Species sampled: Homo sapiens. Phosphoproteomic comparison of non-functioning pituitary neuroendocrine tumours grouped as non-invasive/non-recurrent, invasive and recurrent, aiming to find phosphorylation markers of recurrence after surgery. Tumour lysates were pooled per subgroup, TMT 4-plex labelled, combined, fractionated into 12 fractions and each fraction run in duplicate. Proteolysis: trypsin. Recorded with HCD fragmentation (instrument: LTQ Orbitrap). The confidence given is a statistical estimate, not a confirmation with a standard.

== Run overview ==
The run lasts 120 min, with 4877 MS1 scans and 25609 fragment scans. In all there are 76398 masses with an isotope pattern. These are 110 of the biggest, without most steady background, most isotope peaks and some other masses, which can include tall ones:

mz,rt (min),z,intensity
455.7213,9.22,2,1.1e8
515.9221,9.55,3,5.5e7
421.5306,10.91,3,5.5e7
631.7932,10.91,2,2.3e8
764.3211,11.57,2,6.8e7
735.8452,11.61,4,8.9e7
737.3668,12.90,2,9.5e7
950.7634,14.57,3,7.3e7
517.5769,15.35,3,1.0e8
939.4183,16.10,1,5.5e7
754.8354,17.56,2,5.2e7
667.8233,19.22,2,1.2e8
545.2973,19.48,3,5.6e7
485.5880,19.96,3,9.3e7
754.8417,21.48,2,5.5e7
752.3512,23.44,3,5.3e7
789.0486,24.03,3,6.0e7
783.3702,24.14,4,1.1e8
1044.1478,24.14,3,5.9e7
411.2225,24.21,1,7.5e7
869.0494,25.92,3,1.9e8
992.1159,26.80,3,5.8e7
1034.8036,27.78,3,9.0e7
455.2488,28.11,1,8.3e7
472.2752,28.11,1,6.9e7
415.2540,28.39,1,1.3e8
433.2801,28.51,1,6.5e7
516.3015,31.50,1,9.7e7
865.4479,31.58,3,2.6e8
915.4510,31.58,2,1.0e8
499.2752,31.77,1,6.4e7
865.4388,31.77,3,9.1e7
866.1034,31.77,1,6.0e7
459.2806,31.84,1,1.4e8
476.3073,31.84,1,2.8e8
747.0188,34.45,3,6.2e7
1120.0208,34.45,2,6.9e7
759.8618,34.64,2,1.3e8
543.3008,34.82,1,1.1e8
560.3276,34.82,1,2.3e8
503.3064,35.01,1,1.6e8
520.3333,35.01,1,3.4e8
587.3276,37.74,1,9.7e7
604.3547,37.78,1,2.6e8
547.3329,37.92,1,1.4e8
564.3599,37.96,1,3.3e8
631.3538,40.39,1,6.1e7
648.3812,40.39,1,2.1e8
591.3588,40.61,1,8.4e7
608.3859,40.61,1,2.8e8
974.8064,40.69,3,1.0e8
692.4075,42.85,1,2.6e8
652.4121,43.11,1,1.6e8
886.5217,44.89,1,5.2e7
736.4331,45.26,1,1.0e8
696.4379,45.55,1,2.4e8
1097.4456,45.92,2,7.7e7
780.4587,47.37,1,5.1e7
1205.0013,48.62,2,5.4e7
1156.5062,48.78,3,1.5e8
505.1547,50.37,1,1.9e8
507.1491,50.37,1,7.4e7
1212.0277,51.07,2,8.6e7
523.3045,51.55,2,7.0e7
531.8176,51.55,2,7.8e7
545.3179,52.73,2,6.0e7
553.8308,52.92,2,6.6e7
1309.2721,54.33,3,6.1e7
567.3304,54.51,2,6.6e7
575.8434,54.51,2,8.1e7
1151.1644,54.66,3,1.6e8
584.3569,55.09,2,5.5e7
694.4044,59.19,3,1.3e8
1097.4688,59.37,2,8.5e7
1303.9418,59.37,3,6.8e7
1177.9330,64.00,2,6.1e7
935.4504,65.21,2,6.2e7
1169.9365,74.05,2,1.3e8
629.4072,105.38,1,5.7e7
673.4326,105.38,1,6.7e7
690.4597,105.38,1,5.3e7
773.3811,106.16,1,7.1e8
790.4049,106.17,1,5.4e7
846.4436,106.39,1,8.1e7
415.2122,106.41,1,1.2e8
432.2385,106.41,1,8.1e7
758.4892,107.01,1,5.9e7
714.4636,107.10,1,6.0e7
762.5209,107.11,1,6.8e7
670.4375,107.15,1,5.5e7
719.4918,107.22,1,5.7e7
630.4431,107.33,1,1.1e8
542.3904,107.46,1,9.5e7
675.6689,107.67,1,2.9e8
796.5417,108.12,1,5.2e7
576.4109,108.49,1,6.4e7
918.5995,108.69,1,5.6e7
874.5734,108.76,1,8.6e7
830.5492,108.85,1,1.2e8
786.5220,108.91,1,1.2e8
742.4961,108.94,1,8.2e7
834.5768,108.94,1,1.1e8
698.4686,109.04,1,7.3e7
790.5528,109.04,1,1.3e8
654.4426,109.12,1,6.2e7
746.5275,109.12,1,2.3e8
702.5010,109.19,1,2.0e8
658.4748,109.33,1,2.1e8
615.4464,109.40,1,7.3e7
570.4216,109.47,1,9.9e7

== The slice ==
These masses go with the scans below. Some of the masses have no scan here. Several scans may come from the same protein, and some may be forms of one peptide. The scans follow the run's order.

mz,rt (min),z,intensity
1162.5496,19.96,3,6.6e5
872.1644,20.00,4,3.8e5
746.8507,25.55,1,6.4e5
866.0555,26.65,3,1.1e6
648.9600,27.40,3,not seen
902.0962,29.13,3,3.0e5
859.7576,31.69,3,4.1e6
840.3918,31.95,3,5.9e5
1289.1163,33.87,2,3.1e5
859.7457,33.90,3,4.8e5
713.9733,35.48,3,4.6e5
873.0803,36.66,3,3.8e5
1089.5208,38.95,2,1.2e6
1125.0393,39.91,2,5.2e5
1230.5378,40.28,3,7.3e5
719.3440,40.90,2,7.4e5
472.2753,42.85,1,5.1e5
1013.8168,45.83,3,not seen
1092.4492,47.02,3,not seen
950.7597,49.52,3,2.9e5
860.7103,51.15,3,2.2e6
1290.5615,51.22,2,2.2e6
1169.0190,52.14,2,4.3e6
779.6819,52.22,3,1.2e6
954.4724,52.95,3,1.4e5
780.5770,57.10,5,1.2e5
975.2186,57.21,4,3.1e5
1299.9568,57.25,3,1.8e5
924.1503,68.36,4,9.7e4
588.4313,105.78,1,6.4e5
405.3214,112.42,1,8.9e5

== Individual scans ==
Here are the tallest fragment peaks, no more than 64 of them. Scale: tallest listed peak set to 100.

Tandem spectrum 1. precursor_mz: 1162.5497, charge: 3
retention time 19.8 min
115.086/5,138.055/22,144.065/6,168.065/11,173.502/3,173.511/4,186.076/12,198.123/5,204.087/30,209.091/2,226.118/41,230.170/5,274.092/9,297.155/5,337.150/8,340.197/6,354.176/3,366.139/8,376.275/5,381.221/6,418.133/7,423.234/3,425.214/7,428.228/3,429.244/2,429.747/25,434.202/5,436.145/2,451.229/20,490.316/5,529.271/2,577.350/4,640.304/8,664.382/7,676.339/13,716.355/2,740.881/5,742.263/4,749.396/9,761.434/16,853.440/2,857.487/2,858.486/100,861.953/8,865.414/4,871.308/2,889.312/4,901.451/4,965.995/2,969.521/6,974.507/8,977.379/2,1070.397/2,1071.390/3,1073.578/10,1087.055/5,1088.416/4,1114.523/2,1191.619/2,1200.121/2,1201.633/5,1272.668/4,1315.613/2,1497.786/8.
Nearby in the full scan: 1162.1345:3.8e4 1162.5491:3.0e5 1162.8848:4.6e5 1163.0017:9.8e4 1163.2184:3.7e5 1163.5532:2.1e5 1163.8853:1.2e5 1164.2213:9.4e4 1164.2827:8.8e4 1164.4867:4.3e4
Possible sequences:
* DGGGENTEEAQPQPQPQPQPQAQSQPPSSNK(+229.16) (0.99)
Ion assignments: 376.28 = y1, 490.32 = y2, 577.35 = y3, 664.38 = y4, 761.43 = y5, 381.22 = y5²⁺, 858.49 = y6, 429.75 = y6²⁺, 1073.58 = y8, 1201.63 = y9, 1272.67 = y10, 1497.79 = y12, 749.40 = y12²⁺, 861.95 = y14²⁺, 974.51 = y16²⁺, 1087.06 = y18²⁺, 889.31 = b9, 1088.42 = b11, 969.52 = y7-NH3, 740.88 = y12-NH3²⁺, 853.44 = y14-NH3²⁺, 966.00 = y16-NH3²⁺, 742.26 = b8-H2O, 871.31 = b9-H2O, 1070.40 = b11-H2O, 1071.39 = b11-NH3, 198.12 = int. QP-CO, 226.12 = int. QP, 297.16 = int. AQP, 354.18 = int. QPQ, 425.21 = int. AQPQ, 451.23 = int. QPQP, 640.30 = int. PQAQSQ, 676.34 = int. PQPQPQ, 230.17 = intact tag

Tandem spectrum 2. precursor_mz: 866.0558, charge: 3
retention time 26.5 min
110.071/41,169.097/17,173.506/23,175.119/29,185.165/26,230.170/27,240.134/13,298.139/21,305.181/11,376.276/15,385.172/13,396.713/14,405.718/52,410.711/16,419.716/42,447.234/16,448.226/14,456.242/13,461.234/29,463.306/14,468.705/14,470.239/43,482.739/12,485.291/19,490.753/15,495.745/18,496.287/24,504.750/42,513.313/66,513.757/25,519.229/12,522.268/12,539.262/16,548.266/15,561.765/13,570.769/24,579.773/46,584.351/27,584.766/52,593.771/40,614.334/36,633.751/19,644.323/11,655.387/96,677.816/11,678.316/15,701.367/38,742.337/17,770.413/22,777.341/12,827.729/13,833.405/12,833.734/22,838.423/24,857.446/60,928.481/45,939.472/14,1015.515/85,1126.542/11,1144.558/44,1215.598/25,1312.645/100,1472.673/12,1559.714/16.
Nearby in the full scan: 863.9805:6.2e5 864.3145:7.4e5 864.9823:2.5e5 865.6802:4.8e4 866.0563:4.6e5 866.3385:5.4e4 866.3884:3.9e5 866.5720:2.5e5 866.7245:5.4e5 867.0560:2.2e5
Possible sequences:
* (+229.16)-S(+79.97)VSESHTSC(+57.02)PAESASDAAPLQR (0.75)
* (+229.16)-SVS(+79.97)ESHTSC(+57.02)PAESASDAAPLQR (0.20)
The fragments leave the site open.
Ion assignments, taking the likeliest candidate: 175.12 = y1, 513.31 = y4, 584.35 = y5, 655.39 = y6, 770.41 = y7, 857.45 = y8, 928.48 = y9, 1015.52 = y10, 1144.56 = y11, 1215.60 = y12, 1312.65 = y13, 1472.67 = y14, 1559.71 = y15, 468.71 = b6²⁺, 519.23 = b7²⁺, 496.29 = y4-NH3, 1126.54 = y11-H2O, 485.29 = b3-H3PO4, 614.33 = b4-H3PO4, 701.37 = b5-H3PO4, 838.42 = b6-H3PO4, 419.72 = b6-H3PO4²⁺, 939.47 = b7-H3PO4, 470.24 = b7-H3PO4²⁺, 513.76 = b8-H3PO4²⁺, 593.77 = b9-H3PO4²⁺, 633.75 = b9-H2O²⁺, 677.82 = b11-H3PO4²⁺, 742.34 = b12-H3PO4²⁺, 169.10 = int. PA, 240.13 = int. AAP, 298.14 = int. PAE, 385.17 = int. PAES, 110.07 = imm(H), 230.17 = intact tag, 678.32 = b11-H3PO4²⁺ M+1

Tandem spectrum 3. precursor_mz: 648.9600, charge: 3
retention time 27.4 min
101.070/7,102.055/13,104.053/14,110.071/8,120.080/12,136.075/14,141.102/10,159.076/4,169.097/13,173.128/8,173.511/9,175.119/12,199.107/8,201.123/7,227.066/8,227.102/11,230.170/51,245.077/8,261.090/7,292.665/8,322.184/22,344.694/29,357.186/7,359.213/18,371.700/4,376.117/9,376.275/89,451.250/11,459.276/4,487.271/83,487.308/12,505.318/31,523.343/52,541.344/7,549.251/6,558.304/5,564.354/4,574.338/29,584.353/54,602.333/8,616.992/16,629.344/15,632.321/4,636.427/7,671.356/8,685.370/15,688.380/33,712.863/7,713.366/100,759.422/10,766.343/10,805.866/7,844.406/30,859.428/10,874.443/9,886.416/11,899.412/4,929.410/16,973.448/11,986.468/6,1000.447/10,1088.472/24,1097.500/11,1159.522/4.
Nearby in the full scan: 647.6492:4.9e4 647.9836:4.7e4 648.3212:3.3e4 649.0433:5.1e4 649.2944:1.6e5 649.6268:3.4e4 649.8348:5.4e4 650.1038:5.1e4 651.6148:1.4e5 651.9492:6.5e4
Possible sequences:
* (+229.16)-EQPEMEDANS(+79.97)EK(+229.16) (0.99)
Ion assignments: 376.28 = y1, 505.32 = y2, 359.21 = b1, 487.27 = b2, 713.37 = b4, 844.41 = b5, 973.45 = b6, 1088.47 = b7, 1159.52 = b8, 487.31 = y2-H2O, 574.34 = y3-H3PO4, 688.38 = y4-H3PO4, 344.69 = y4-H3PO4²⁺, 759.42 = y5-H3PO4, 874.44 = y6-H3PO4, 459.28 = a2, 685.37 = a4, 199.11 = int. PE-CO, 227.07 = int. ED-H2O, 227.10 = int. PE, 245.08 = int. ED, 261.09 = int. EM, 376.12 = int. MED, 101.07 = imm(Q), 102.06 = imm(E), 104.05 = imm(M), 230.17 = intact tag

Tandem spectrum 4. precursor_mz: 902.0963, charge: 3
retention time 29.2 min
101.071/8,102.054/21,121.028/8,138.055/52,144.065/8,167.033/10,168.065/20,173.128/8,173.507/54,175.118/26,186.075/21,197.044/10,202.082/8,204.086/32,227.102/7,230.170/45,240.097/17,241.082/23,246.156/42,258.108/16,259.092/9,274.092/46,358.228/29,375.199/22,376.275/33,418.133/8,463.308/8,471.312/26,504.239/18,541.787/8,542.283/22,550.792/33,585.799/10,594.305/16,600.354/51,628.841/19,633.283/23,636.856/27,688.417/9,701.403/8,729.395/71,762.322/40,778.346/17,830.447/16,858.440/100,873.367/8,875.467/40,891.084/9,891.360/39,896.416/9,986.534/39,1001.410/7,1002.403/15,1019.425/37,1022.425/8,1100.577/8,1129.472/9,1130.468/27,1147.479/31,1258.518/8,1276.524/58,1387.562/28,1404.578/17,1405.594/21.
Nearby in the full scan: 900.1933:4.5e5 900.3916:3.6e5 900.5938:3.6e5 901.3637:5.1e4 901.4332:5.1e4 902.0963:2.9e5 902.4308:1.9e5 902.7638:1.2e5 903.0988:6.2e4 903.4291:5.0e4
Possible sequences:
* QLEEEK(+229.16)NSLQEQQEEEEEAR (0.75)
* QELEEK(+229.16)NSLQEQQEEEEEAR (0.25)
The order of two neighbouring residues is in doubt.
Ion assignments, taking the likeliest candidate: 175.12 = y1, 246.16 = y2, 375.20 = y3, 504.24 = y4, 633.28 = y5, 762.32 = y6, 891.36 = y7, 1019.43 = y8, 1147.48 = y9, 1276.52 = y10, 1404.58 = y11, 986.53 = b6, 1100.58 = b7, 550.79 = b7²⁺, 594.31 = b8²⁺, 873.37 = y7-H2O, 1001.41 = y8-H2O, 1002.40 = y8-NH3, 1129.47 = y9-H2O, 1130.47 = y9-NH3, 1258.52 = y10-H2O, 1387.56 = y11-NH3, 541.79 = b7-H2O²⁺, 542.28 = b7-NH3²⁺, 585.80 = b8-NH3²⁺, 101.07 = a1, 896.42 = parent-NH3³⁺, 102.05 = imm(E), 230.17 = intact tag

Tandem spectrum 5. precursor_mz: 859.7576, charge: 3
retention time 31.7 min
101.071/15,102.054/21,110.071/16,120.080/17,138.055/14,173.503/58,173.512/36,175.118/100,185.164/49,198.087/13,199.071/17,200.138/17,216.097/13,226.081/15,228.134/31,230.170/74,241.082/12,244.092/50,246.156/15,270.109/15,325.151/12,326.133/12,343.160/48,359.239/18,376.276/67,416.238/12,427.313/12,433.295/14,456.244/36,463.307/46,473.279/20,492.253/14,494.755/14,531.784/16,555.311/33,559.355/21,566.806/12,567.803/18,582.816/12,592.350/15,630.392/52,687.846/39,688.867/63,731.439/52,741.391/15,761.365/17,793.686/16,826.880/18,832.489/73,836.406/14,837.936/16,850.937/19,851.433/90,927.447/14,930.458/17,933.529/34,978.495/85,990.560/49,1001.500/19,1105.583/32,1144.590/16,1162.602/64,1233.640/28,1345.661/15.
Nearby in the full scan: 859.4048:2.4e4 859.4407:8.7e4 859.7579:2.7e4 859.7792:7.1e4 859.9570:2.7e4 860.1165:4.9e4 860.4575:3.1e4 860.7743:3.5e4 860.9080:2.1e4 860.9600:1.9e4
Possible sequences:
* (+229.16)-QDVANNTNEEAGDGTTTATVLAR (0.99)
Ion assignments: 175.12 = y1, 246.16 = y2, 359.24 = y3, 559.36 = y5, 630.39 = y6, 731.44 = y7, 832.49 = y8, 933.53 = y9, 990.56 = y10, 1105.58 = y11, 1162.60 = y12, 1233.64 = y13, 1144.59 = y12-H2O, 1345.66 = y14-NH3, 244.09 = int. AGD, 101.07 = imm(Q), 102.05 = imm(E), 230.17 = intact tag

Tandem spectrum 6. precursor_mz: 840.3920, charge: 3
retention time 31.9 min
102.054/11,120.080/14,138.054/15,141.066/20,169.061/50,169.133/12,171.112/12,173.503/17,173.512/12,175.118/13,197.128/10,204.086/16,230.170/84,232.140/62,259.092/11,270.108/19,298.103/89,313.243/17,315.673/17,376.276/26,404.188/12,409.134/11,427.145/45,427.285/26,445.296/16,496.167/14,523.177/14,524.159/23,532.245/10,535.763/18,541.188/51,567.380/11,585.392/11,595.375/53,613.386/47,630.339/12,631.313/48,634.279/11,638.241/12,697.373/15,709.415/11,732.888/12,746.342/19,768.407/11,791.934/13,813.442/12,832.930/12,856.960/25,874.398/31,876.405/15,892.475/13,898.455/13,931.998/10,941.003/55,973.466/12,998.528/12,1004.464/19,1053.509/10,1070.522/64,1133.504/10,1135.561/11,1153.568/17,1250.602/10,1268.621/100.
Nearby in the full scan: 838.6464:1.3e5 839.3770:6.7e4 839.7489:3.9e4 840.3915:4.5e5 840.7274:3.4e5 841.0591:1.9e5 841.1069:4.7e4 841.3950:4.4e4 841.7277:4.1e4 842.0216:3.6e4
Possible sequences:
* (+42.01)-S(+79.97)GEENPASK(+229.16)PTPVQDVQGDGR (0.99)
Ion assignments: 175.12 = y1, 232.14 = y2, 404.19 = y4, 532.25 = y5, 631.31 = y6, 746.34 = y7, 874.40 = y8, 973.47 = y9, 1070.52 = y10, 535.76 = y10²⁺, 1268.62 = y12, 813.44 = y13²⁺, 856.96 = y14²⁺, 892.48 = y15²⁺, 941.00 = y16²⁺, 932.00 = y16-H2O²⁺, 169.06 = b2-H3PO4, 298.10 = b3-H3PO4, 427.15 = b4-H3PO4, 541.19 = b5-H3PO4, 638.24 = b6-H3PO4, 1153.57 = b9-H3PO4, 169.13 = int. PV-CO, 197.13 = int. PV, 259.09 = int. EE, 427.29 = int. SK(+229.16)-H2O, 445.30 = int. SK(+229.16), 613.39 = int. PASK(+229.16), 102.05 = imm(E), 230.17 = intact tag

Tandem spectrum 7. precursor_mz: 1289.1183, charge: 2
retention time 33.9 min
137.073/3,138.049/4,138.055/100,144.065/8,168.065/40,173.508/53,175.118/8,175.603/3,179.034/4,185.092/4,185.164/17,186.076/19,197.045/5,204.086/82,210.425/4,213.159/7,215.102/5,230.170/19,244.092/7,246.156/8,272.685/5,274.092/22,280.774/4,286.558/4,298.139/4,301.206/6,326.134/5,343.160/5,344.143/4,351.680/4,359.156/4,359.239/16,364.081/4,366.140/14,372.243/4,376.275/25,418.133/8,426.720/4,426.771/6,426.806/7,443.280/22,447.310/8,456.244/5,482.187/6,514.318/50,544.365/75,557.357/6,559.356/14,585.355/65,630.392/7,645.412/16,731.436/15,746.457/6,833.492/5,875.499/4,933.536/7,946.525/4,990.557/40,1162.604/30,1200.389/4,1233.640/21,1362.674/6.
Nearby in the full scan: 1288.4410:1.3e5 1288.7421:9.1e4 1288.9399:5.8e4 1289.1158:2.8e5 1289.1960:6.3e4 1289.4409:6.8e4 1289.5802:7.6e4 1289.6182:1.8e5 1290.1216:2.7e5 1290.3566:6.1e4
Same neutral mass as scan 5, in a different charge state, but 2 min later. Recurring here: scan 5's y3, y5, y6, y7, y9, y10, y12 and y13.
Possible sequences:
* (+229.16)-QDVANNTNEEAGDGTTTATVLAR (0.90)
Ion assignments: 175.12 = y1, 246.16 = y2, 359.24 = y3, 559.36 = y5, 630.39 = y6, 731.44 = y7, 933.54 = y9, 990.56 = y10, 1162.60 = y12, 1233.64 = y13, 1362.67 = y14, 230.17 = intact tag

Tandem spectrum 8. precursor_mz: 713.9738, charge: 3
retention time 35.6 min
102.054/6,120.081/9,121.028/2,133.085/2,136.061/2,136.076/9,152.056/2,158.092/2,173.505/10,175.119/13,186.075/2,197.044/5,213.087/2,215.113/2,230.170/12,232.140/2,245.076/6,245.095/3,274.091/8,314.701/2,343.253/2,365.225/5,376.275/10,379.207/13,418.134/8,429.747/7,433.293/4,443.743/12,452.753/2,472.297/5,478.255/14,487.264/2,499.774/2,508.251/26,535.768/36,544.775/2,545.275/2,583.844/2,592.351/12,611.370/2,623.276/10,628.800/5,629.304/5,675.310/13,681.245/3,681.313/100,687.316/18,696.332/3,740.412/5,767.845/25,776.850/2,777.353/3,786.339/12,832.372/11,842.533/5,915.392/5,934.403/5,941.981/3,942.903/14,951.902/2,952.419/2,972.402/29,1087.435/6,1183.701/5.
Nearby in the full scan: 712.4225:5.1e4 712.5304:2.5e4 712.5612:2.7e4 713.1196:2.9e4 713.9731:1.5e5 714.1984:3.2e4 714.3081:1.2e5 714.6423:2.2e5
Possible sequences:
* (+229.16)-IEREES(+79.97)DGEYDEFGR (0.99)
Ion assignments: 175.12 = y1, 232.14 = y2, 379.21 = y3, 508.25 = y4, 623.28 = y5, 786.34 = y6, 972.40 = y8, 1087.44 = y9, 343.25 = b1, 472.30 = b2, 314.70 = b3²⁺, 443.74 = b5²⁺, 158.09 = y1-NH3, 215.11 = y2-NH3, 611.37 = b3-NH3, 740.41 = b4-NH3, 478.26 = b6-H3PO4²⁺, 535.77 = b7-H3PO4²⁺, 628.80 = b9-H3PO4²⁺, 767.85 = b11-H3PO4²⁺, 832.37 = b12-H3PO4²⁺, 934.40 = b14-H3PO4²⁺, 681.31 = parent-H3PO4³⁺, 245.08 = int. DE, 102.05 = imm(E), 120.08 = imm(F), 136.08 = imm(Y), 230.17 = intact tag, 629.30 = b9-H3PO4²⁺ M+1

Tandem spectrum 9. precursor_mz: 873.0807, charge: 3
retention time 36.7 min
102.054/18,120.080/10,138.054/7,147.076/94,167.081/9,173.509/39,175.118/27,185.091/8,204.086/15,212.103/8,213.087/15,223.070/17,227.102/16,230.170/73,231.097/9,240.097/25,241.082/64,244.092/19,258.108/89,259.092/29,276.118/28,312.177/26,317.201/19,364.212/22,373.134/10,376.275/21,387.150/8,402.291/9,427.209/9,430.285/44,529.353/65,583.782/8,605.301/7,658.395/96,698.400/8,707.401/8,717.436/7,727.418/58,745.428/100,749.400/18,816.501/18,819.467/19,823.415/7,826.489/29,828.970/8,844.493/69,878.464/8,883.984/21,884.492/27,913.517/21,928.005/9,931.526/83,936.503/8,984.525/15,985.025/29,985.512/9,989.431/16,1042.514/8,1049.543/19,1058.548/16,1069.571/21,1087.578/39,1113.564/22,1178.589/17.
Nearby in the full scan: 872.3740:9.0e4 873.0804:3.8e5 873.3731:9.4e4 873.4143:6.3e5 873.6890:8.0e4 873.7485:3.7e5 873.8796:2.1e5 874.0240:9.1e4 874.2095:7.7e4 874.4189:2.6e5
Possible sequences:
* (+229.16)-SLVESVSSS(+79.97)PNK(+229.16)ESNEEEQ (0.80)
* (+229.16)-SLVESVSS(+79.97)SPNK(+229.16)ESNEEEQ (0.15)
The fragments leave the site open.
Ion assignments, taking the likeliest candidate: 147.08 = y1, 276.12 = y2, 317.20 = b1, 430.29 = b2, 529.35 = b3, 658.40 = b4, 745.43 = b5, 844.49 = b6, 931.53 = b7, 1042.51 = b15²⁺, 258.11 = y2-H2O, 259.09 = y2-NH3, 387.15 = y3-H2O, 727.42 = b5-H2O, 826.49 = b6-H2O, 913.52 = b7-H2O, 1087.58 = b9-H3PO4, 936.50 = b14-H3PO4²⁺, 402.29 = a2, 717.44 = a5, 816.50 = a6, 212.10 = int. PN, 244.09 = int. NE, 373.13 = int. NEE, 698.40 = int. PNK(+229.16)E, 102.05 = imm(E), 230.17 = intact tag

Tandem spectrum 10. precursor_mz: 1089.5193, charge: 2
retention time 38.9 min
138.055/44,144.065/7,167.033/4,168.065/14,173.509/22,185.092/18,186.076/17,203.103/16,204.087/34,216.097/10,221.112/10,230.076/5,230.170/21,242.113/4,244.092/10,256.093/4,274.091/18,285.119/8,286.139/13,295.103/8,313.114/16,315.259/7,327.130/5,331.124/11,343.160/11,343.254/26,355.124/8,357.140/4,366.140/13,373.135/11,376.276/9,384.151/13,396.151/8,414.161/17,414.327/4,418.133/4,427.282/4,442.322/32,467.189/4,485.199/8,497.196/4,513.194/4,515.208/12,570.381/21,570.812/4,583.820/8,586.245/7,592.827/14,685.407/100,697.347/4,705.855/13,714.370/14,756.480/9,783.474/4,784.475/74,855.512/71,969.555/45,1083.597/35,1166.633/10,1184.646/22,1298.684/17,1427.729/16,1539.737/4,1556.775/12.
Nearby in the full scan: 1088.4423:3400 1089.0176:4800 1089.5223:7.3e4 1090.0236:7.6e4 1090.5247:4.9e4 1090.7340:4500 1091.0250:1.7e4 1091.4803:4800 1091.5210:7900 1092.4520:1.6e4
Possible sequences:
* (+229.16)-LVQDVANNTNEEAGDGTTT (0.99)
Ion assignments: 221.11 = y2, 343.25 = b1, 442.32 = b2, 570.38 = b3, 685.41 = b4, 784.48 = b5, 855.51 = b6, 969.56 = b7, 1083.60 = b8, 1184.65 = b9, 1298.68 = b10, 1427.73 = b11, 1556.78 = b12, 203.10 = y2-H2O, 1166.63 = b9-H2O, 1539.74 = b12-NH3, 315.26 = a1, 414.33 = a2, 756.48 = a5, 216.10 = int. NT, 230.08 = int. GDG, 244.09 = int. QD, 286.14 = int. DVA, 331.12 = int. GDGT, 343.16 = int. VQD, 355.12 = int. NEE-H2O, 373.14 = int. NEE, 230.17 = intact tag

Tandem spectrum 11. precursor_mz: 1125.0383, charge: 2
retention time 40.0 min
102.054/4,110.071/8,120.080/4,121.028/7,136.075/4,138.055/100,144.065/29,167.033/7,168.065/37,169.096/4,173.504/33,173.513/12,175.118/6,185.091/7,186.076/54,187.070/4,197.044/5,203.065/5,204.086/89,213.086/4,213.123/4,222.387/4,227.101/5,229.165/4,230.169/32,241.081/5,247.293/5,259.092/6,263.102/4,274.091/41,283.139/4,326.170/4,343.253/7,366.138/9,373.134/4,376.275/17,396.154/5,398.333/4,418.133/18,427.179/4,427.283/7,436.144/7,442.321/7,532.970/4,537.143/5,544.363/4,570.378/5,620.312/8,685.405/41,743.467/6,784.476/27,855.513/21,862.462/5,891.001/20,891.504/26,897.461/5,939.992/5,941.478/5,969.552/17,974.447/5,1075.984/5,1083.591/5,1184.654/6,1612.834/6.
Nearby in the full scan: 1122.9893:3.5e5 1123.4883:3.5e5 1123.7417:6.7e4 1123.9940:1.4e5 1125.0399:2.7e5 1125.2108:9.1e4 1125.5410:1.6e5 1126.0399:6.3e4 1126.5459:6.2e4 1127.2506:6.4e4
Relative to scan 10, this peptide measures about 71.04 Da heavier. Shared peaks include scan 10's b2, b3, b4, b5, b6, b7, b8 and b9.
Possible sequences:
* (+229.16)-LVQDVANNTNEEAGDGTTTA (0.90)
Ion assignments: 343.25 = b1, 442.32 = b2, 570.38 = b3, 685.41 = b4, 784.48 = b5, 855.51 = b6, 969.55 = b7, 1083.59 = b8, 1184.65 = b9, 102.05 = imm(E), 230.17 = intact tag

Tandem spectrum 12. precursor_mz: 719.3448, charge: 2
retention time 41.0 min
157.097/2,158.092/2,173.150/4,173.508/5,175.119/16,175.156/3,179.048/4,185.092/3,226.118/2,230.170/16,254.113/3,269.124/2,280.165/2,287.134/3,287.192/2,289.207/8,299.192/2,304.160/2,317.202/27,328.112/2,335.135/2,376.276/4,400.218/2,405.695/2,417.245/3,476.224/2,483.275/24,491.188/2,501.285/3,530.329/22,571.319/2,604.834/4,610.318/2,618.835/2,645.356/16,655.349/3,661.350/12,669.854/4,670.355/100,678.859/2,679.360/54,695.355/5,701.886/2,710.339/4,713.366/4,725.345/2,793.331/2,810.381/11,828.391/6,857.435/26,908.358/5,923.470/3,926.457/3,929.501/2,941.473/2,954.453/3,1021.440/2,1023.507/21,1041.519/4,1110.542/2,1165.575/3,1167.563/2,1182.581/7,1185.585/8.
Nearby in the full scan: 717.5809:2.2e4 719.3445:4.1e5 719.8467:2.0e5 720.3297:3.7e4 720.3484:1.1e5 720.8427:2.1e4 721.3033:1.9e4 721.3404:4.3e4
Possible sequences:
* (+229.16)-SPS(+79.97)PDDILER (0.95)
Ion assignments: 175.12 = y1, 304.16 = y2, 417.25 = y3, 530.33 = y4, 645.36 = y5, 857.44 = y7, 317.20 = b1, 793.33 = b5, 908.36 = b6, 1021.44 = b7, 158.09 = y1-NH3, 287.13 = y2-NH3, 400.22 = y3-NH3, 926.46 = y8-H3PO4, 1023.51 = y9-H3PO4, 483.28 = b3-H3PO4, 695.36 = b5-H3PO4, 810.38 = b6-H3PO4, 923.47 = b7-H3PO4, 289.21 = a1, 670.36 = parent-H3PO4²⁺, 710.34 = parent-H2O²⁺, 328.11 = int. PDD, 230.17 = intact tag

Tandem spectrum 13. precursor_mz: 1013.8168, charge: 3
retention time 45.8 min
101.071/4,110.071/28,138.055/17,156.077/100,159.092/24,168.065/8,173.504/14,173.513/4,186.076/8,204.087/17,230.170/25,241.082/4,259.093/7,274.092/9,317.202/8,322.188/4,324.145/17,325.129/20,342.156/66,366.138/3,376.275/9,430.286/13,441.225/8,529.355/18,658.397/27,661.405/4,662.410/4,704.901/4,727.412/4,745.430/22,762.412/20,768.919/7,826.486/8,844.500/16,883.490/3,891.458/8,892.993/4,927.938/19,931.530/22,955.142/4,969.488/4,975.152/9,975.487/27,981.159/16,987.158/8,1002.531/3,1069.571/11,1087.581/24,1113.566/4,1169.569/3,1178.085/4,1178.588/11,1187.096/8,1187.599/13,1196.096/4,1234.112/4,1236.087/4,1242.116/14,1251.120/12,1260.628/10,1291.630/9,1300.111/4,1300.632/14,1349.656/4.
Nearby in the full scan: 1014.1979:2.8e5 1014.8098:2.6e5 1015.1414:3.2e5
Possible sequences:
* (+229.16)-SLVESVSSS(+79.97)PNK(+229.16)ESNEEEQVWH (0.85)
* (+229.16)-SLVESVSS(+79.97)SPNK(+229.16)ESNEEEQVWH (0.10)
The fragments leave the site open.
Ion assignments, taking the likeliest candidate: 156.08 = y1, 342.16 = y2, 441.23 = y3, 927.94 = y13²⁺, 317.20 = b1, 430.29 = b2, 529.36 = b3, 658.40 = b4, 745.43 = b5, 844.50 = b6, 931.53 = b7, 1236.09 = b18²⁺, 1300.11 = b19²⁺, 1349.66 = b20²⁺, 324.15 = y2-H2O, 727.41 = b5-H2O, 826.49 = b6-H2O, 1087.58 = b9-H3PO4, 892.99 = b13-H3PO4²⁺, 1187.10 = b18-H3PO4²⁺, 1251.12 = b19-H3PO4²⁺, 981.16 = parent-H3PO4³⁺, 241.08 = int. EE-H2O, 259.09 = int. EE, 101.07 = imm(Q), 110.07 = imm(H), 159.09 = imm(W), 230.17 = intact tag, 1187.60 = b18-H3PO4²⁺ M+1

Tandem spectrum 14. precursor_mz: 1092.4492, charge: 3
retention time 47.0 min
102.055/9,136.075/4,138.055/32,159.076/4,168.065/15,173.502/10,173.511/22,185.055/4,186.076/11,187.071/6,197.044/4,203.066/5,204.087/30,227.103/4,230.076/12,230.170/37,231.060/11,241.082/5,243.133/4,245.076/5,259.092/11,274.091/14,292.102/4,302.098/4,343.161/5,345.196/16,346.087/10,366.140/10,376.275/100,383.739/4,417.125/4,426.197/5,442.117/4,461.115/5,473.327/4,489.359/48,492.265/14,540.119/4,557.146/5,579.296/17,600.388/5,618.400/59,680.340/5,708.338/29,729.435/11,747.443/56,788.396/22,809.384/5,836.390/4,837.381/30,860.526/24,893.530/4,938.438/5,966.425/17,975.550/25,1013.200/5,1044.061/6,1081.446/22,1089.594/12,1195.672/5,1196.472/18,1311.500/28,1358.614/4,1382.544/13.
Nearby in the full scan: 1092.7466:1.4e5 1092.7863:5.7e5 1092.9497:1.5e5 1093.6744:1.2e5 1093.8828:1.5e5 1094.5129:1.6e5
Possible sequences:
* (+229.16)-DFSEEEDDDADDDDDDNNDLEELK(+229.16) (0.99)
Ion assignments: 376.28 = y1, 489.36 = y2, 618.40 = y3, 747.44 = y4, 860.53 = y5, 975.55 = y6, 1089.59 = y7, 345.20 = b1, 492.27 = b2, 579.30 = b3, 708.34 = b4, 837.38 = b5, 966.43 = b6, 1081.45 = b7, 1196.47 = b8, 1311.50 = b9, 1382.54 = b10, 600.39 = y3-H2O, 729.44 = y4-H2O, 680.34 = a4, 809.38 = a5, 159.08 = int. DA-CO, 187.07 = int. DA, 203.07 = int. DD-CO, 230.08 = int. DN, 231.06 = int. DD, 241.08 = int. EE-H2O, 243.13 = int. LE, 245.08 = int. ED, 259.09 = int. EE, 302.10 = int. DDA, 343.16 = int. NDL, 346.09 = int. DDD, 417.13 = int. DDDA, 461.12 = int. DDDD, 102.06 = imm(E), 230.17 = intact tag

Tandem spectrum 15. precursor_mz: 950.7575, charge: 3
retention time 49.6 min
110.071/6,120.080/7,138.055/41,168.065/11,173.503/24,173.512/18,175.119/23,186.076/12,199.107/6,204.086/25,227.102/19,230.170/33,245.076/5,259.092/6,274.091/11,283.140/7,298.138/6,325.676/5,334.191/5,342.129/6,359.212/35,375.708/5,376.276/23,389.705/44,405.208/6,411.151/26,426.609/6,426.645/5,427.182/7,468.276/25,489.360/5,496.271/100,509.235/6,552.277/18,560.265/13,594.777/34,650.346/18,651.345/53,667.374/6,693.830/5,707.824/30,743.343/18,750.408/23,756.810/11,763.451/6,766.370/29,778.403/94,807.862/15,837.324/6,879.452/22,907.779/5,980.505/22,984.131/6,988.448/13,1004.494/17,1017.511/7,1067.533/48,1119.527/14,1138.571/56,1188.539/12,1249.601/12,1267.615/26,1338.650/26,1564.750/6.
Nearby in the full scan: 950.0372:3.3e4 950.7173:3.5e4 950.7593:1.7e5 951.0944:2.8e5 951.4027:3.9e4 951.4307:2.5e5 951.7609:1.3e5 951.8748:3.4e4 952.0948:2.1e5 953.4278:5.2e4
Possible sequences:
* (+229.16)-EHPGQPEDS(+79.97)PEAEASTLDVFTER (0.99)
Ion assignments: 175.12 = y1, 405.21 = y3, 552.28 = y4, 651.35 = y5, 766.37 = y6, 879.45 = y7, 980.51 = y8, 1067.53 = y9, 1138.57 = y10, 1267.62 = y11, 1338.65 = y12, 1564.75 = y14, 359.21 = b1, 496.27 = b2, 650.35 = b4, 325.68 = b4²⁺, 778.40 = b5, 389.71 = b5²⁺, 1004.49 = b7, 1119.53 = b8, 560.27 = b8²⁺, 756.81 = b11²⁺, 1249.60 = y11-H2O, 1188.54 = b9-H3PO4, 594.78 = b9-H3PO4²⁺, 707.82 = b11-H3PO4²⁺, 743.34 = b12-H3PO4²⁺, 807.86 = b13-H3PO4²⁺, 468.28 = a2, 750.41 = a5, 199.11 = int. PE-CO, 227.10 = int. PE, 245.08 = int. ED, 283.14 = int. PGQ, 298.14 = int. PEA, 342.13 = int. PED, 427.18 = int. PEAE, 509.24 = int. PGQPE, 110.07 = imm(H), 120.08 = imm(F), 230.17 = intact tag

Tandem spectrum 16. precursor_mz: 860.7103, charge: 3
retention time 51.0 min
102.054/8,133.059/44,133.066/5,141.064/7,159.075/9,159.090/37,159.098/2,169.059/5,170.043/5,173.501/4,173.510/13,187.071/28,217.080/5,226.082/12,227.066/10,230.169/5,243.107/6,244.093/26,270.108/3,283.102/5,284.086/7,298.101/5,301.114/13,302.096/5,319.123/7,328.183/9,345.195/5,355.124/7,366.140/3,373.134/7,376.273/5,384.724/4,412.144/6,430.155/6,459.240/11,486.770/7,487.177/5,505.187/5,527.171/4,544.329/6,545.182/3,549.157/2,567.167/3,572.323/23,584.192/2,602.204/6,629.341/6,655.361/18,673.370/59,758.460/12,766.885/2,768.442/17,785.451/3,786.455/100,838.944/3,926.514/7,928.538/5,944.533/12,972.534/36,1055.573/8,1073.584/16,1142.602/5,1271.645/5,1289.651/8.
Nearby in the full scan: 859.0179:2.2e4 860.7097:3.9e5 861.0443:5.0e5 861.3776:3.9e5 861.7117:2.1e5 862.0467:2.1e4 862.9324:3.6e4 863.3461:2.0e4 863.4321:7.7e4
Possible sequences:
* (+229.16)-DNLTLWTSENQGDEGDAGEGEN (0.99)
Ion assignments: 133.06 = y1, 319.12 = y3, 505.19 = y5, 345.20 = b1, 459.24 = b2, 572.32 = b3, 673.37 = b4, 786.46 = b5, 972.53 = b6, 1073.58 = b7, 1289.65 = b9, 244.09 = y2-H2O, 301.11 = y3-H2O, 302.10 = y3-NH3, 430.16 = y4-H2O, 487.18 = y5-H2O, 655.36 = b4-H2O, 768.44 = b5-H2O, 1055.57 = b7-H2O, 1142.60 = b8-H2O, 1271.65 = b9-H2O, 544.33 = a3, 758.46 = a5, 944.53 = a6, 159.08 = int. EG-CO, 169.06 = int. EG-H2O, 187.07 = int. EG, 217.08 = int. SE, 243.11 = int. NQ, 373.13 = int. EGDA, 102.05 = imm(E), 159.09 = imm(W), 230.17 = intact tag

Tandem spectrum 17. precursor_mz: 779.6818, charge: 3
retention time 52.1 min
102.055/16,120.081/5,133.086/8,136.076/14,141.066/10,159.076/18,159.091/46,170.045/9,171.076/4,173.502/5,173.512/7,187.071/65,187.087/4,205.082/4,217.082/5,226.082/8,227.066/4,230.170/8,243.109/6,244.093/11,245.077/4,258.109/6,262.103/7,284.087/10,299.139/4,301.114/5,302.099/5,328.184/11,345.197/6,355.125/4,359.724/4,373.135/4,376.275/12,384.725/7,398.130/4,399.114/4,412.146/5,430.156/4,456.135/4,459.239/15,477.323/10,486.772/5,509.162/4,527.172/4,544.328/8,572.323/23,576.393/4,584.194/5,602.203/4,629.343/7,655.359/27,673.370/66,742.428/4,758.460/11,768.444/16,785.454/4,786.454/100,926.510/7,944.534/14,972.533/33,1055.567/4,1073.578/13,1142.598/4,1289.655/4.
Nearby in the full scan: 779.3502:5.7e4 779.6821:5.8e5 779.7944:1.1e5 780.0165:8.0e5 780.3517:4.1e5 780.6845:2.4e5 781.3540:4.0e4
Compared with scan 16, this peptide measures about 243.09 Da lighter. The peaks in common include scan 16's b1, b2, b3, b4, b5, b6, b7 and b9. Moved by the same mass: that scan's y5 to 262.10 (y3 here).
Possible sequences:
* (+229.16)-DNLTLWTSENQGDEGDAGEG (0.99)
Ion assignments: 205.08 = y2, 262.10 = y3, 345.20 = b1, 459.24 = b2, 572.32 = b3, 673.37 = b4, 786.45 = b5, 972.53 = b6, 1073.58 = b7, 1289.66 = b9, 187.07 = y2-H2O, 244.09 = y3-H2O, 430.16 = y5-H2O, 655.36 = b4-H2O, 768.44 = b5-H2O, 1055.57 = b7-H2O, 1142.60 = b8-H2O, 544.33 = a3, 758.46 = a5, 944.53 = a6, 217.08 = int. SE, 227.07 = int. DE-H2O, 243.11 = int. NQ, 245.08 = int. DE, 258.11 = int. AGE, 284.09 = int. GDE-H2O, 301.11 = int. QGD, 302.10 = int. GDE, 373.14 = int. EGDA, 102.06 = imm(E), 159.09 = imm(W), 230.17 = intact tag

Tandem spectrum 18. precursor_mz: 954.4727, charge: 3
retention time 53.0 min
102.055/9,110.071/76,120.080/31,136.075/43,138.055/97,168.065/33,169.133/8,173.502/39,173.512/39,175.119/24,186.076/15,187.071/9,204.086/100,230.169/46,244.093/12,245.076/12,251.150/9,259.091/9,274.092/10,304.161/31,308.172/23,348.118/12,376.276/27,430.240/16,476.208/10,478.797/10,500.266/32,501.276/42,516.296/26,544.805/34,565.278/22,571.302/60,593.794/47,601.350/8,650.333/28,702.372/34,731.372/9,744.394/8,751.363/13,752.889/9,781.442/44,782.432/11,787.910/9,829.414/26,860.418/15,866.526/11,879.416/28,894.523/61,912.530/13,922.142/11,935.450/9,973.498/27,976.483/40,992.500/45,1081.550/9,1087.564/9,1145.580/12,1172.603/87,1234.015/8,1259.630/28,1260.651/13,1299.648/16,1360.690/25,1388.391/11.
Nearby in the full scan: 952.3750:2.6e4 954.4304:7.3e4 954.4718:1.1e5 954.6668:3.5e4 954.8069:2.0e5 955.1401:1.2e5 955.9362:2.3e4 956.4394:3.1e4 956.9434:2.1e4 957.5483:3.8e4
Possible sequences:
* (+229.16)-SNS(+79.97)APLIHGLSDTSPVFQAEAPSAR (0.65)
* (+229.16)-S(+79.97)NSAPLIHGLSDTSPVFQAEAPSAR (0.35)
The fragments leave the site open.
Ion assignments, taking the likeliest candidate: 175.12 = y1, 430.24 = y4, 501.28 = y5, 829.41 = y8, 976.48 = y9, 1172.60 = y11, 1259.63 = y12, 1360.69 = y13, 935.45 = y18²⁺, 879.42 = b6, 992.50 = b7, 565.28 = b8²⁺, 593.79 = b9²⁺, 1299.65 = b10, 650.33 = b10²⁺, 751.36 = b12²⁺, 500.27 = b3-H3PO4, 571.30 = b4-H3PO4, 781.44 = b6-H3PO4, 894.52 = b7-H3PO4, 516.30 = b8-H3PO4²⁺, 544.81 = b9-H3PO4²⁺, 601.35 = b10-H3PO4²⁺, 702.37 = b12-H3PO4²⁺, 251.15 = int. IH, 308.17 = int. IHG, 102.06 = imm(E), 110.07 = imm(H), 120.08 = imm(F), 230.17 = intact tag

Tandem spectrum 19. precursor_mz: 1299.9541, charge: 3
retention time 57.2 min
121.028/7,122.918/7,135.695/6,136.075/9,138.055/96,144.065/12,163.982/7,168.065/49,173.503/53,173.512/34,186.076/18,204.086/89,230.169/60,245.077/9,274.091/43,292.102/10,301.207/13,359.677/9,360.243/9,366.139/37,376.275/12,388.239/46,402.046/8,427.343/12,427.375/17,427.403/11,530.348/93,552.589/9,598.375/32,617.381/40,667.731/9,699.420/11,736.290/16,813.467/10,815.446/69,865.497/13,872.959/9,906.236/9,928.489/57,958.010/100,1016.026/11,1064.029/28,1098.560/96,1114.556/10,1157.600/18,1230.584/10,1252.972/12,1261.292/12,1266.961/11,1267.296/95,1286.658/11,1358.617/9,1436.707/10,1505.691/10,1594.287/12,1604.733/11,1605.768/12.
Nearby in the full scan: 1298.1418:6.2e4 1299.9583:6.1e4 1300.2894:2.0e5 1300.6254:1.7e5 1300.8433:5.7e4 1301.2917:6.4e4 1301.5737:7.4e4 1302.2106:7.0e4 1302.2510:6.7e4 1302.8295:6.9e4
Possible sequences:
* (+229.16)-ASPITNDGEDEFVPS(+79.97)DGLDK(+229.16)DEYTFSPGK(+229.16) (0.99)
Ion assignments: 376.28 = y1, 530.35 = y3, 617.38 = y4, 865.50 = y6, 1157.60 = y8, 815.45 = y10²⁺, 872.96 = y11²⁺, 958.01 = y13²⁺, 301.21 = b1, 388.24 = b2, 598.38 = b4, 699.42 = b5, 813.47 = b6, 928.49 = b7, 1114.56 = b9, 1358.62 = b11, 1505.69 = b12, 1098.56 = y16-H3PO4²⁺, 1436.71 = y22-H3PO4²⁺, 360.24 = a2, 1267.30 = parent-H3PO4³⁺, 245.08 = int. ED, 136.08 = imm(Y), 230.17 = intact tag

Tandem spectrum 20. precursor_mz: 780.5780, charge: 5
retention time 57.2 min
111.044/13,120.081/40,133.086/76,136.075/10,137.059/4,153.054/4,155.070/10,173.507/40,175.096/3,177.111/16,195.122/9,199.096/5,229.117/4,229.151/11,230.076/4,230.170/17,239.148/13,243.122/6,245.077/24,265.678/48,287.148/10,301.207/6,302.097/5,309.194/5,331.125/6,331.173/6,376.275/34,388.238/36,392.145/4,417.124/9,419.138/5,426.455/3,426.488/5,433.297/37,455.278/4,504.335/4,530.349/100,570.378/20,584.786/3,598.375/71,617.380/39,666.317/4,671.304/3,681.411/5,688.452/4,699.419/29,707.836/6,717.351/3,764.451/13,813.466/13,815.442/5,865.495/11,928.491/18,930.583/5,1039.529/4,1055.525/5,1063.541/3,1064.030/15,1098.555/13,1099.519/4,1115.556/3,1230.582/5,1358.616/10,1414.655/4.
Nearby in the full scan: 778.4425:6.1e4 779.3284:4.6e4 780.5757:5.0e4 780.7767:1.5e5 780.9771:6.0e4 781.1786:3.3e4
Possible sequences:
* (+229.16)-ASPITNDGEDEFVPS(+79.97)DGLDK(+229.16)DEYTFSPGK(+229.16) via the M+1 peak (0.90)
* (+229.16)-ASPITNDGEDEFVPSDGLDK(+229.16)DEY(+79.97)TFSPGK(+229.16) via the M+1 peak (0.10)
The fragments leave the site open.
Ion assignments, taking the likeliest candidate: 376.28 = y1, 433.30 = y2, 530.35 = y3, 265.68 = y3²⁺, 617.38 = y4, 309.19 = y4²⁺, 764.45 = y5, 865.50 = y6, 815.44 = y10²⁺, 301.21 = b1, 388.24 = b2, 598.38 = b4, 699.42 = b5, 813.47 = b6, 928.49 = b7, 1358.62 = b11, 1098.56 = y16-H3PO4²⁺, 681.41 = b5-H2O, 570.38 = a4, 229.12 = int. LD, 230.08 = int. ND, 245.08 = int. ED, 302.10 = int. DGE, 331.13 = int. TND, 392.15 = int. DEF, 417.12 = int. DGED, 120.08 = imm(F), 136.08 = imm(Y), 230.17 = intact tag

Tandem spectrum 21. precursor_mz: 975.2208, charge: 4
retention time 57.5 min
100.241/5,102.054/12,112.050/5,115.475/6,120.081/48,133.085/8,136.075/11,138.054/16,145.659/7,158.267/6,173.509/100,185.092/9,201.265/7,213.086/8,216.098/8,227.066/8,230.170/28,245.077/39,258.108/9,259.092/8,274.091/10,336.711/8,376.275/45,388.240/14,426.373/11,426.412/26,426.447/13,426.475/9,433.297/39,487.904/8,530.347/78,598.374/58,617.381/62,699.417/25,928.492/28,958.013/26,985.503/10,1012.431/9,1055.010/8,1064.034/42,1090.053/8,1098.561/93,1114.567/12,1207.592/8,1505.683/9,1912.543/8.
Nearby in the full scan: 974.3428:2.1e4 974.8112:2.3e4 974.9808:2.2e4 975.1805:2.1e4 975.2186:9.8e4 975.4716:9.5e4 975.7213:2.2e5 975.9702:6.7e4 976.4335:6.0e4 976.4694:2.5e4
The same neutral mass as scan 19, in a different charge state and at about the same time. Shared peaks include that scan's b5, b7, b9, b12, y1, y3, y4 and y13²⁺.
Possible sequences:
* (+229.16)-ASPITNDGEDEFVPS(+79.97)DGLDK(+229.16)DEYTFSPGK(+229.16) (0.80)
* (+229.16)-ASPITNDGEDEFVPSDGLDK(+229.16)DEYT(+79.97)FSPGK(+229.16) (0.05)
The fragments leave the site open.
Ion assignments, taking the likeliest candidate: 376.28 = y1, 433.30 = y2, 530.35 = y3, 617.38 = y4, 958.01 = y13²⁺, 388.24 = b2, 598.37 = b4, 699.42 = b5, 928.49 = b7, 985.50 = b8, 1114.57 = b9, 1505.68 = b12, 1098.56 = y16-H3PO4²⁺, 185.09 = int. SP, 216.10 = int. TN, 227.07 = int. ED-H2O, 245.08 = int. ED, 102.05 = imm(E), 120.08 = imm(F), 136.08 = imm(Y), 230.17 = intact tag

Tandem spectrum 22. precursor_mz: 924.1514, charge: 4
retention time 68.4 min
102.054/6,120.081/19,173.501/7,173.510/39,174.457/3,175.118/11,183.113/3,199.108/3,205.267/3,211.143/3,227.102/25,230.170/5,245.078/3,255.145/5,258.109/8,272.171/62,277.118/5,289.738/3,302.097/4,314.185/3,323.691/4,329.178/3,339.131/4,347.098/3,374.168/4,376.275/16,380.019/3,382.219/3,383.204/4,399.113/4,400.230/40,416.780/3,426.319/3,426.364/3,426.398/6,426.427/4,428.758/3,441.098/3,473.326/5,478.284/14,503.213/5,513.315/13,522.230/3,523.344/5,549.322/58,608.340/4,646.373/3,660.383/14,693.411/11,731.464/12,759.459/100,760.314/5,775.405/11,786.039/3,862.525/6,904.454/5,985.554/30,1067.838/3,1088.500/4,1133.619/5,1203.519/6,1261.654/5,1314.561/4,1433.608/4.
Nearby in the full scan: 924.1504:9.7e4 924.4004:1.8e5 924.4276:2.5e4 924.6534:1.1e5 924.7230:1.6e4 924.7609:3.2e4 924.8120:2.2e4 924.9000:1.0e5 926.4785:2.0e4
Possible sequences:
* (+229.16)-TFAPLPEFEQEEDDGEVTEDS(+79.97)DEDFIQPR (0.98)
Ion assignments: 175.12 = y1, 272.17 = y2, 400.23 = y3, 513.32 = y4, 660.38 = y5, 775.41 = y6, 904.45 = y7, 478.28 = b2, 549.32 = b3, 646.37 = b4, 759.46 = b5, 985.55 = b7, 1261.65 = b9, 255.15 = y2-NH3, 382.22 = y3-H2O, 383.20 = y3-NH3, 1088.50 = y9-H3PO4, 1203.52 = y10-H3PO4, 1433.61 = y12-H3PO4, 731.46 = a5, 199.11 = int. PE-CO, 211.14 = int. PL, 227.10 = int. PE, 245.08 = int. ED, 258.11 = int. EQ, 277.12 = int. EF, 302.10 = int. DGE, 374.17 = int. PEF, 503.21 = int. PEFE, 760.31 = int. PEFEQE, 102.05 = imm(E), 120.08 = imm(F), 230.17 = intact tag

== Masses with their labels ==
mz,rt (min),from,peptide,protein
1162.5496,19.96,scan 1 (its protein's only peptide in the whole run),DGGGENTEEAQPQPQPQPQPQAQSQPPSSNK(+229.16),PPP2R5D (rests on one peptide)
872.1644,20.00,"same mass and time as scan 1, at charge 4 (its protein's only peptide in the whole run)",DGGGENTEEAQPQPQPQPQPQAQSQPPSSNK(+229.16),PPP2R5D (rests on one peptide)
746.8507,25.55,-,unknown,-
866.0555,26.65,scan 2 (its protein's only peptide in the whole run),(+229.16)-S(+79.97)VSESHTSC(+57.02)PAESASDAAPLQR (site uncertain),TBC1D22A (rests on one peptide)
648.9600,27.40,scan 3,(+229.16)-EQPEMEDANS(+79.97)EK(+229.16),PRP4K
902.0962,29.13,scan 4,QLEEEK(+229.16)NSLQEQQEEEEEAR (uncertain),"MYH10, if the peptide is right"
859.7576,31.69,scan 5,(+229.16)-QDVANNTNEEAGDGTTTATVLAR,HSPD1
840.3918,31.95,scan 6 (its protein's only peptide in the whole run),(+42.01)-S(+79.97)GEENPASK(+229.16)PTPVQDVQGDGR,PAFAH1B3 (rests on one peptide)
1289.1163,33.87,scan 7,(+229.16)-QDVANNTNEEAGDGTTTATVLAR,HSPD1
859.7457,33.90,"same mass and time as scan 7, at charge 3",(+229.16)-QDVANNTNEEAGDGTTTATVLAR,HSPD1
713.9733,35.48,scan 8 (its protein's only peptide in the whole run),(+229.16)-IEREES(+79.97)DGEYDEFGR,ZRANB2 (rests on one peptide)
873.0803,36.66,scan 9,(+229.16)-SLVESVSSS(+79.97)PNK(+229.16)ESNEEEQ (site uncertain),PPA2
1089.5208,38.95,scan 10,(+229.16)-LVQDVANNTNEEAGDGTTT,HSPD1
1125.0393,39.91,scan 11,(+229.16)-LVQDVANNTNEEAGDGTTTA,HSPD1
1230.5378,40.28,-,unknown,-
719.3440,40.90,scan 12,(+229.16)-SPS(+79.97)PDDILER,PRP4K
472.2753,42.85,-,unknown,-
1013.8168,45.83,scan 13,(+229.16)-SLVESVSSS(+79.97)PNK(+229.16)ESNEEEQVWH (site uncertain),PPA2
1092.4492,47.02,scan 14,(+229.16)-DFSEEEDDDADDDDDDNNDLEELK(+229.16),TOP2B
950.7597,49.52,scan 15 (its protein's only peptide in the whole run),(+229.16)-EHPGQPEDS(+79.97)PEAEASTLDVFTER,PACS2 (rests on one peptide)
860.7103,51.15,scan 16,(+229.16)-DNLTLWTSENQGDEGDAGEGEN,YWHAB
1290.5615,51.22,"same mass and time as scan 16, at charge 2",(+229.16)-DNLTLWTSENQGDEGDAGEGEN,YWHAB
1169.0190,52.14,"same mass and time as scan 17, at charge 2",(+229.16)-DNLTLWTSENQGDEGDAGEG,YWHAB
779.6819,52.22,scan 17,(+229.16)-DNLTLWTSENQGDEGDAGEG,YWHAB
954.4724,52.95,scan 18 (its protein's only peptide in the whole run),(+229.16)-SNS(+79.97)APLIHGLSDTSPVFQAEAPSAR (site uncertain),PABIR1 (rests on one peptide)
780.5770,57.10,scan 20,(+229.16)-ASPITNDGEDEFVPS(+79.97)DGLDK(+229.16)DEYTFSPGK(+229.16) via the M+1 peak (site uncertain),TOP2B
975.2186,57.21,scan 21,(+229.16)-ASPITNDGEDEFVPS(+79.97)DGLDK(+229.16)DEYTFSPGK(+229.16) (site uncertain),TOP2B
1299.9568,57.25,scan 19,(+229.16)-ASPITNDGEDEFVPS(+79.97)DGLDK(+229.16)DEYTFSPGK(+229.16),TOP2B
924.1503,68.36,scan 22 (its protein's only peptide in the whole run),(+229.16)-TFAPLPEFEQEEDDGEVTEDS(+79.97)DEDFIQPR,TRIM33 (rests on one peptide)
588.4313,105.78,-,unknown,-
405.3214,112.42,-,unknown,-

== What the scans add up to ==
- Scans 3 and 12: 2 peptides of Serine/threonine-protein kinase PRP4 homolog (PRP4K, Q13523). These scans cover residues 11-22 and 578-587 of its 1007 residues.
- Scans 5, 7, 10 and 11: 3 peptides of 60 kDa heat shock protein, mitochondrial (HSPD1, P10809). These scans cover residues 97-121 of its 573 residues.
- Scans 9 and 13: 2 peptides of Inorganic pyrophosphatase 2, mitochondrial (PPA2, Q9H2U2). These scans cover residues 309-330 of its 334 residues.
- Scans 14, 19, 20 and 21: 2 peptides of DNA topoisomerase 2-beta (TOP2B, Q02880). These scans cover residues 1373-1396 and 1399-1427 of its 1626 residues.
- Scans 16 and 17: 2 peptides of 14-3-3 protein beta/alpha (YWHAB, P31946). These scans cover residues 225-246 of its 246 residues.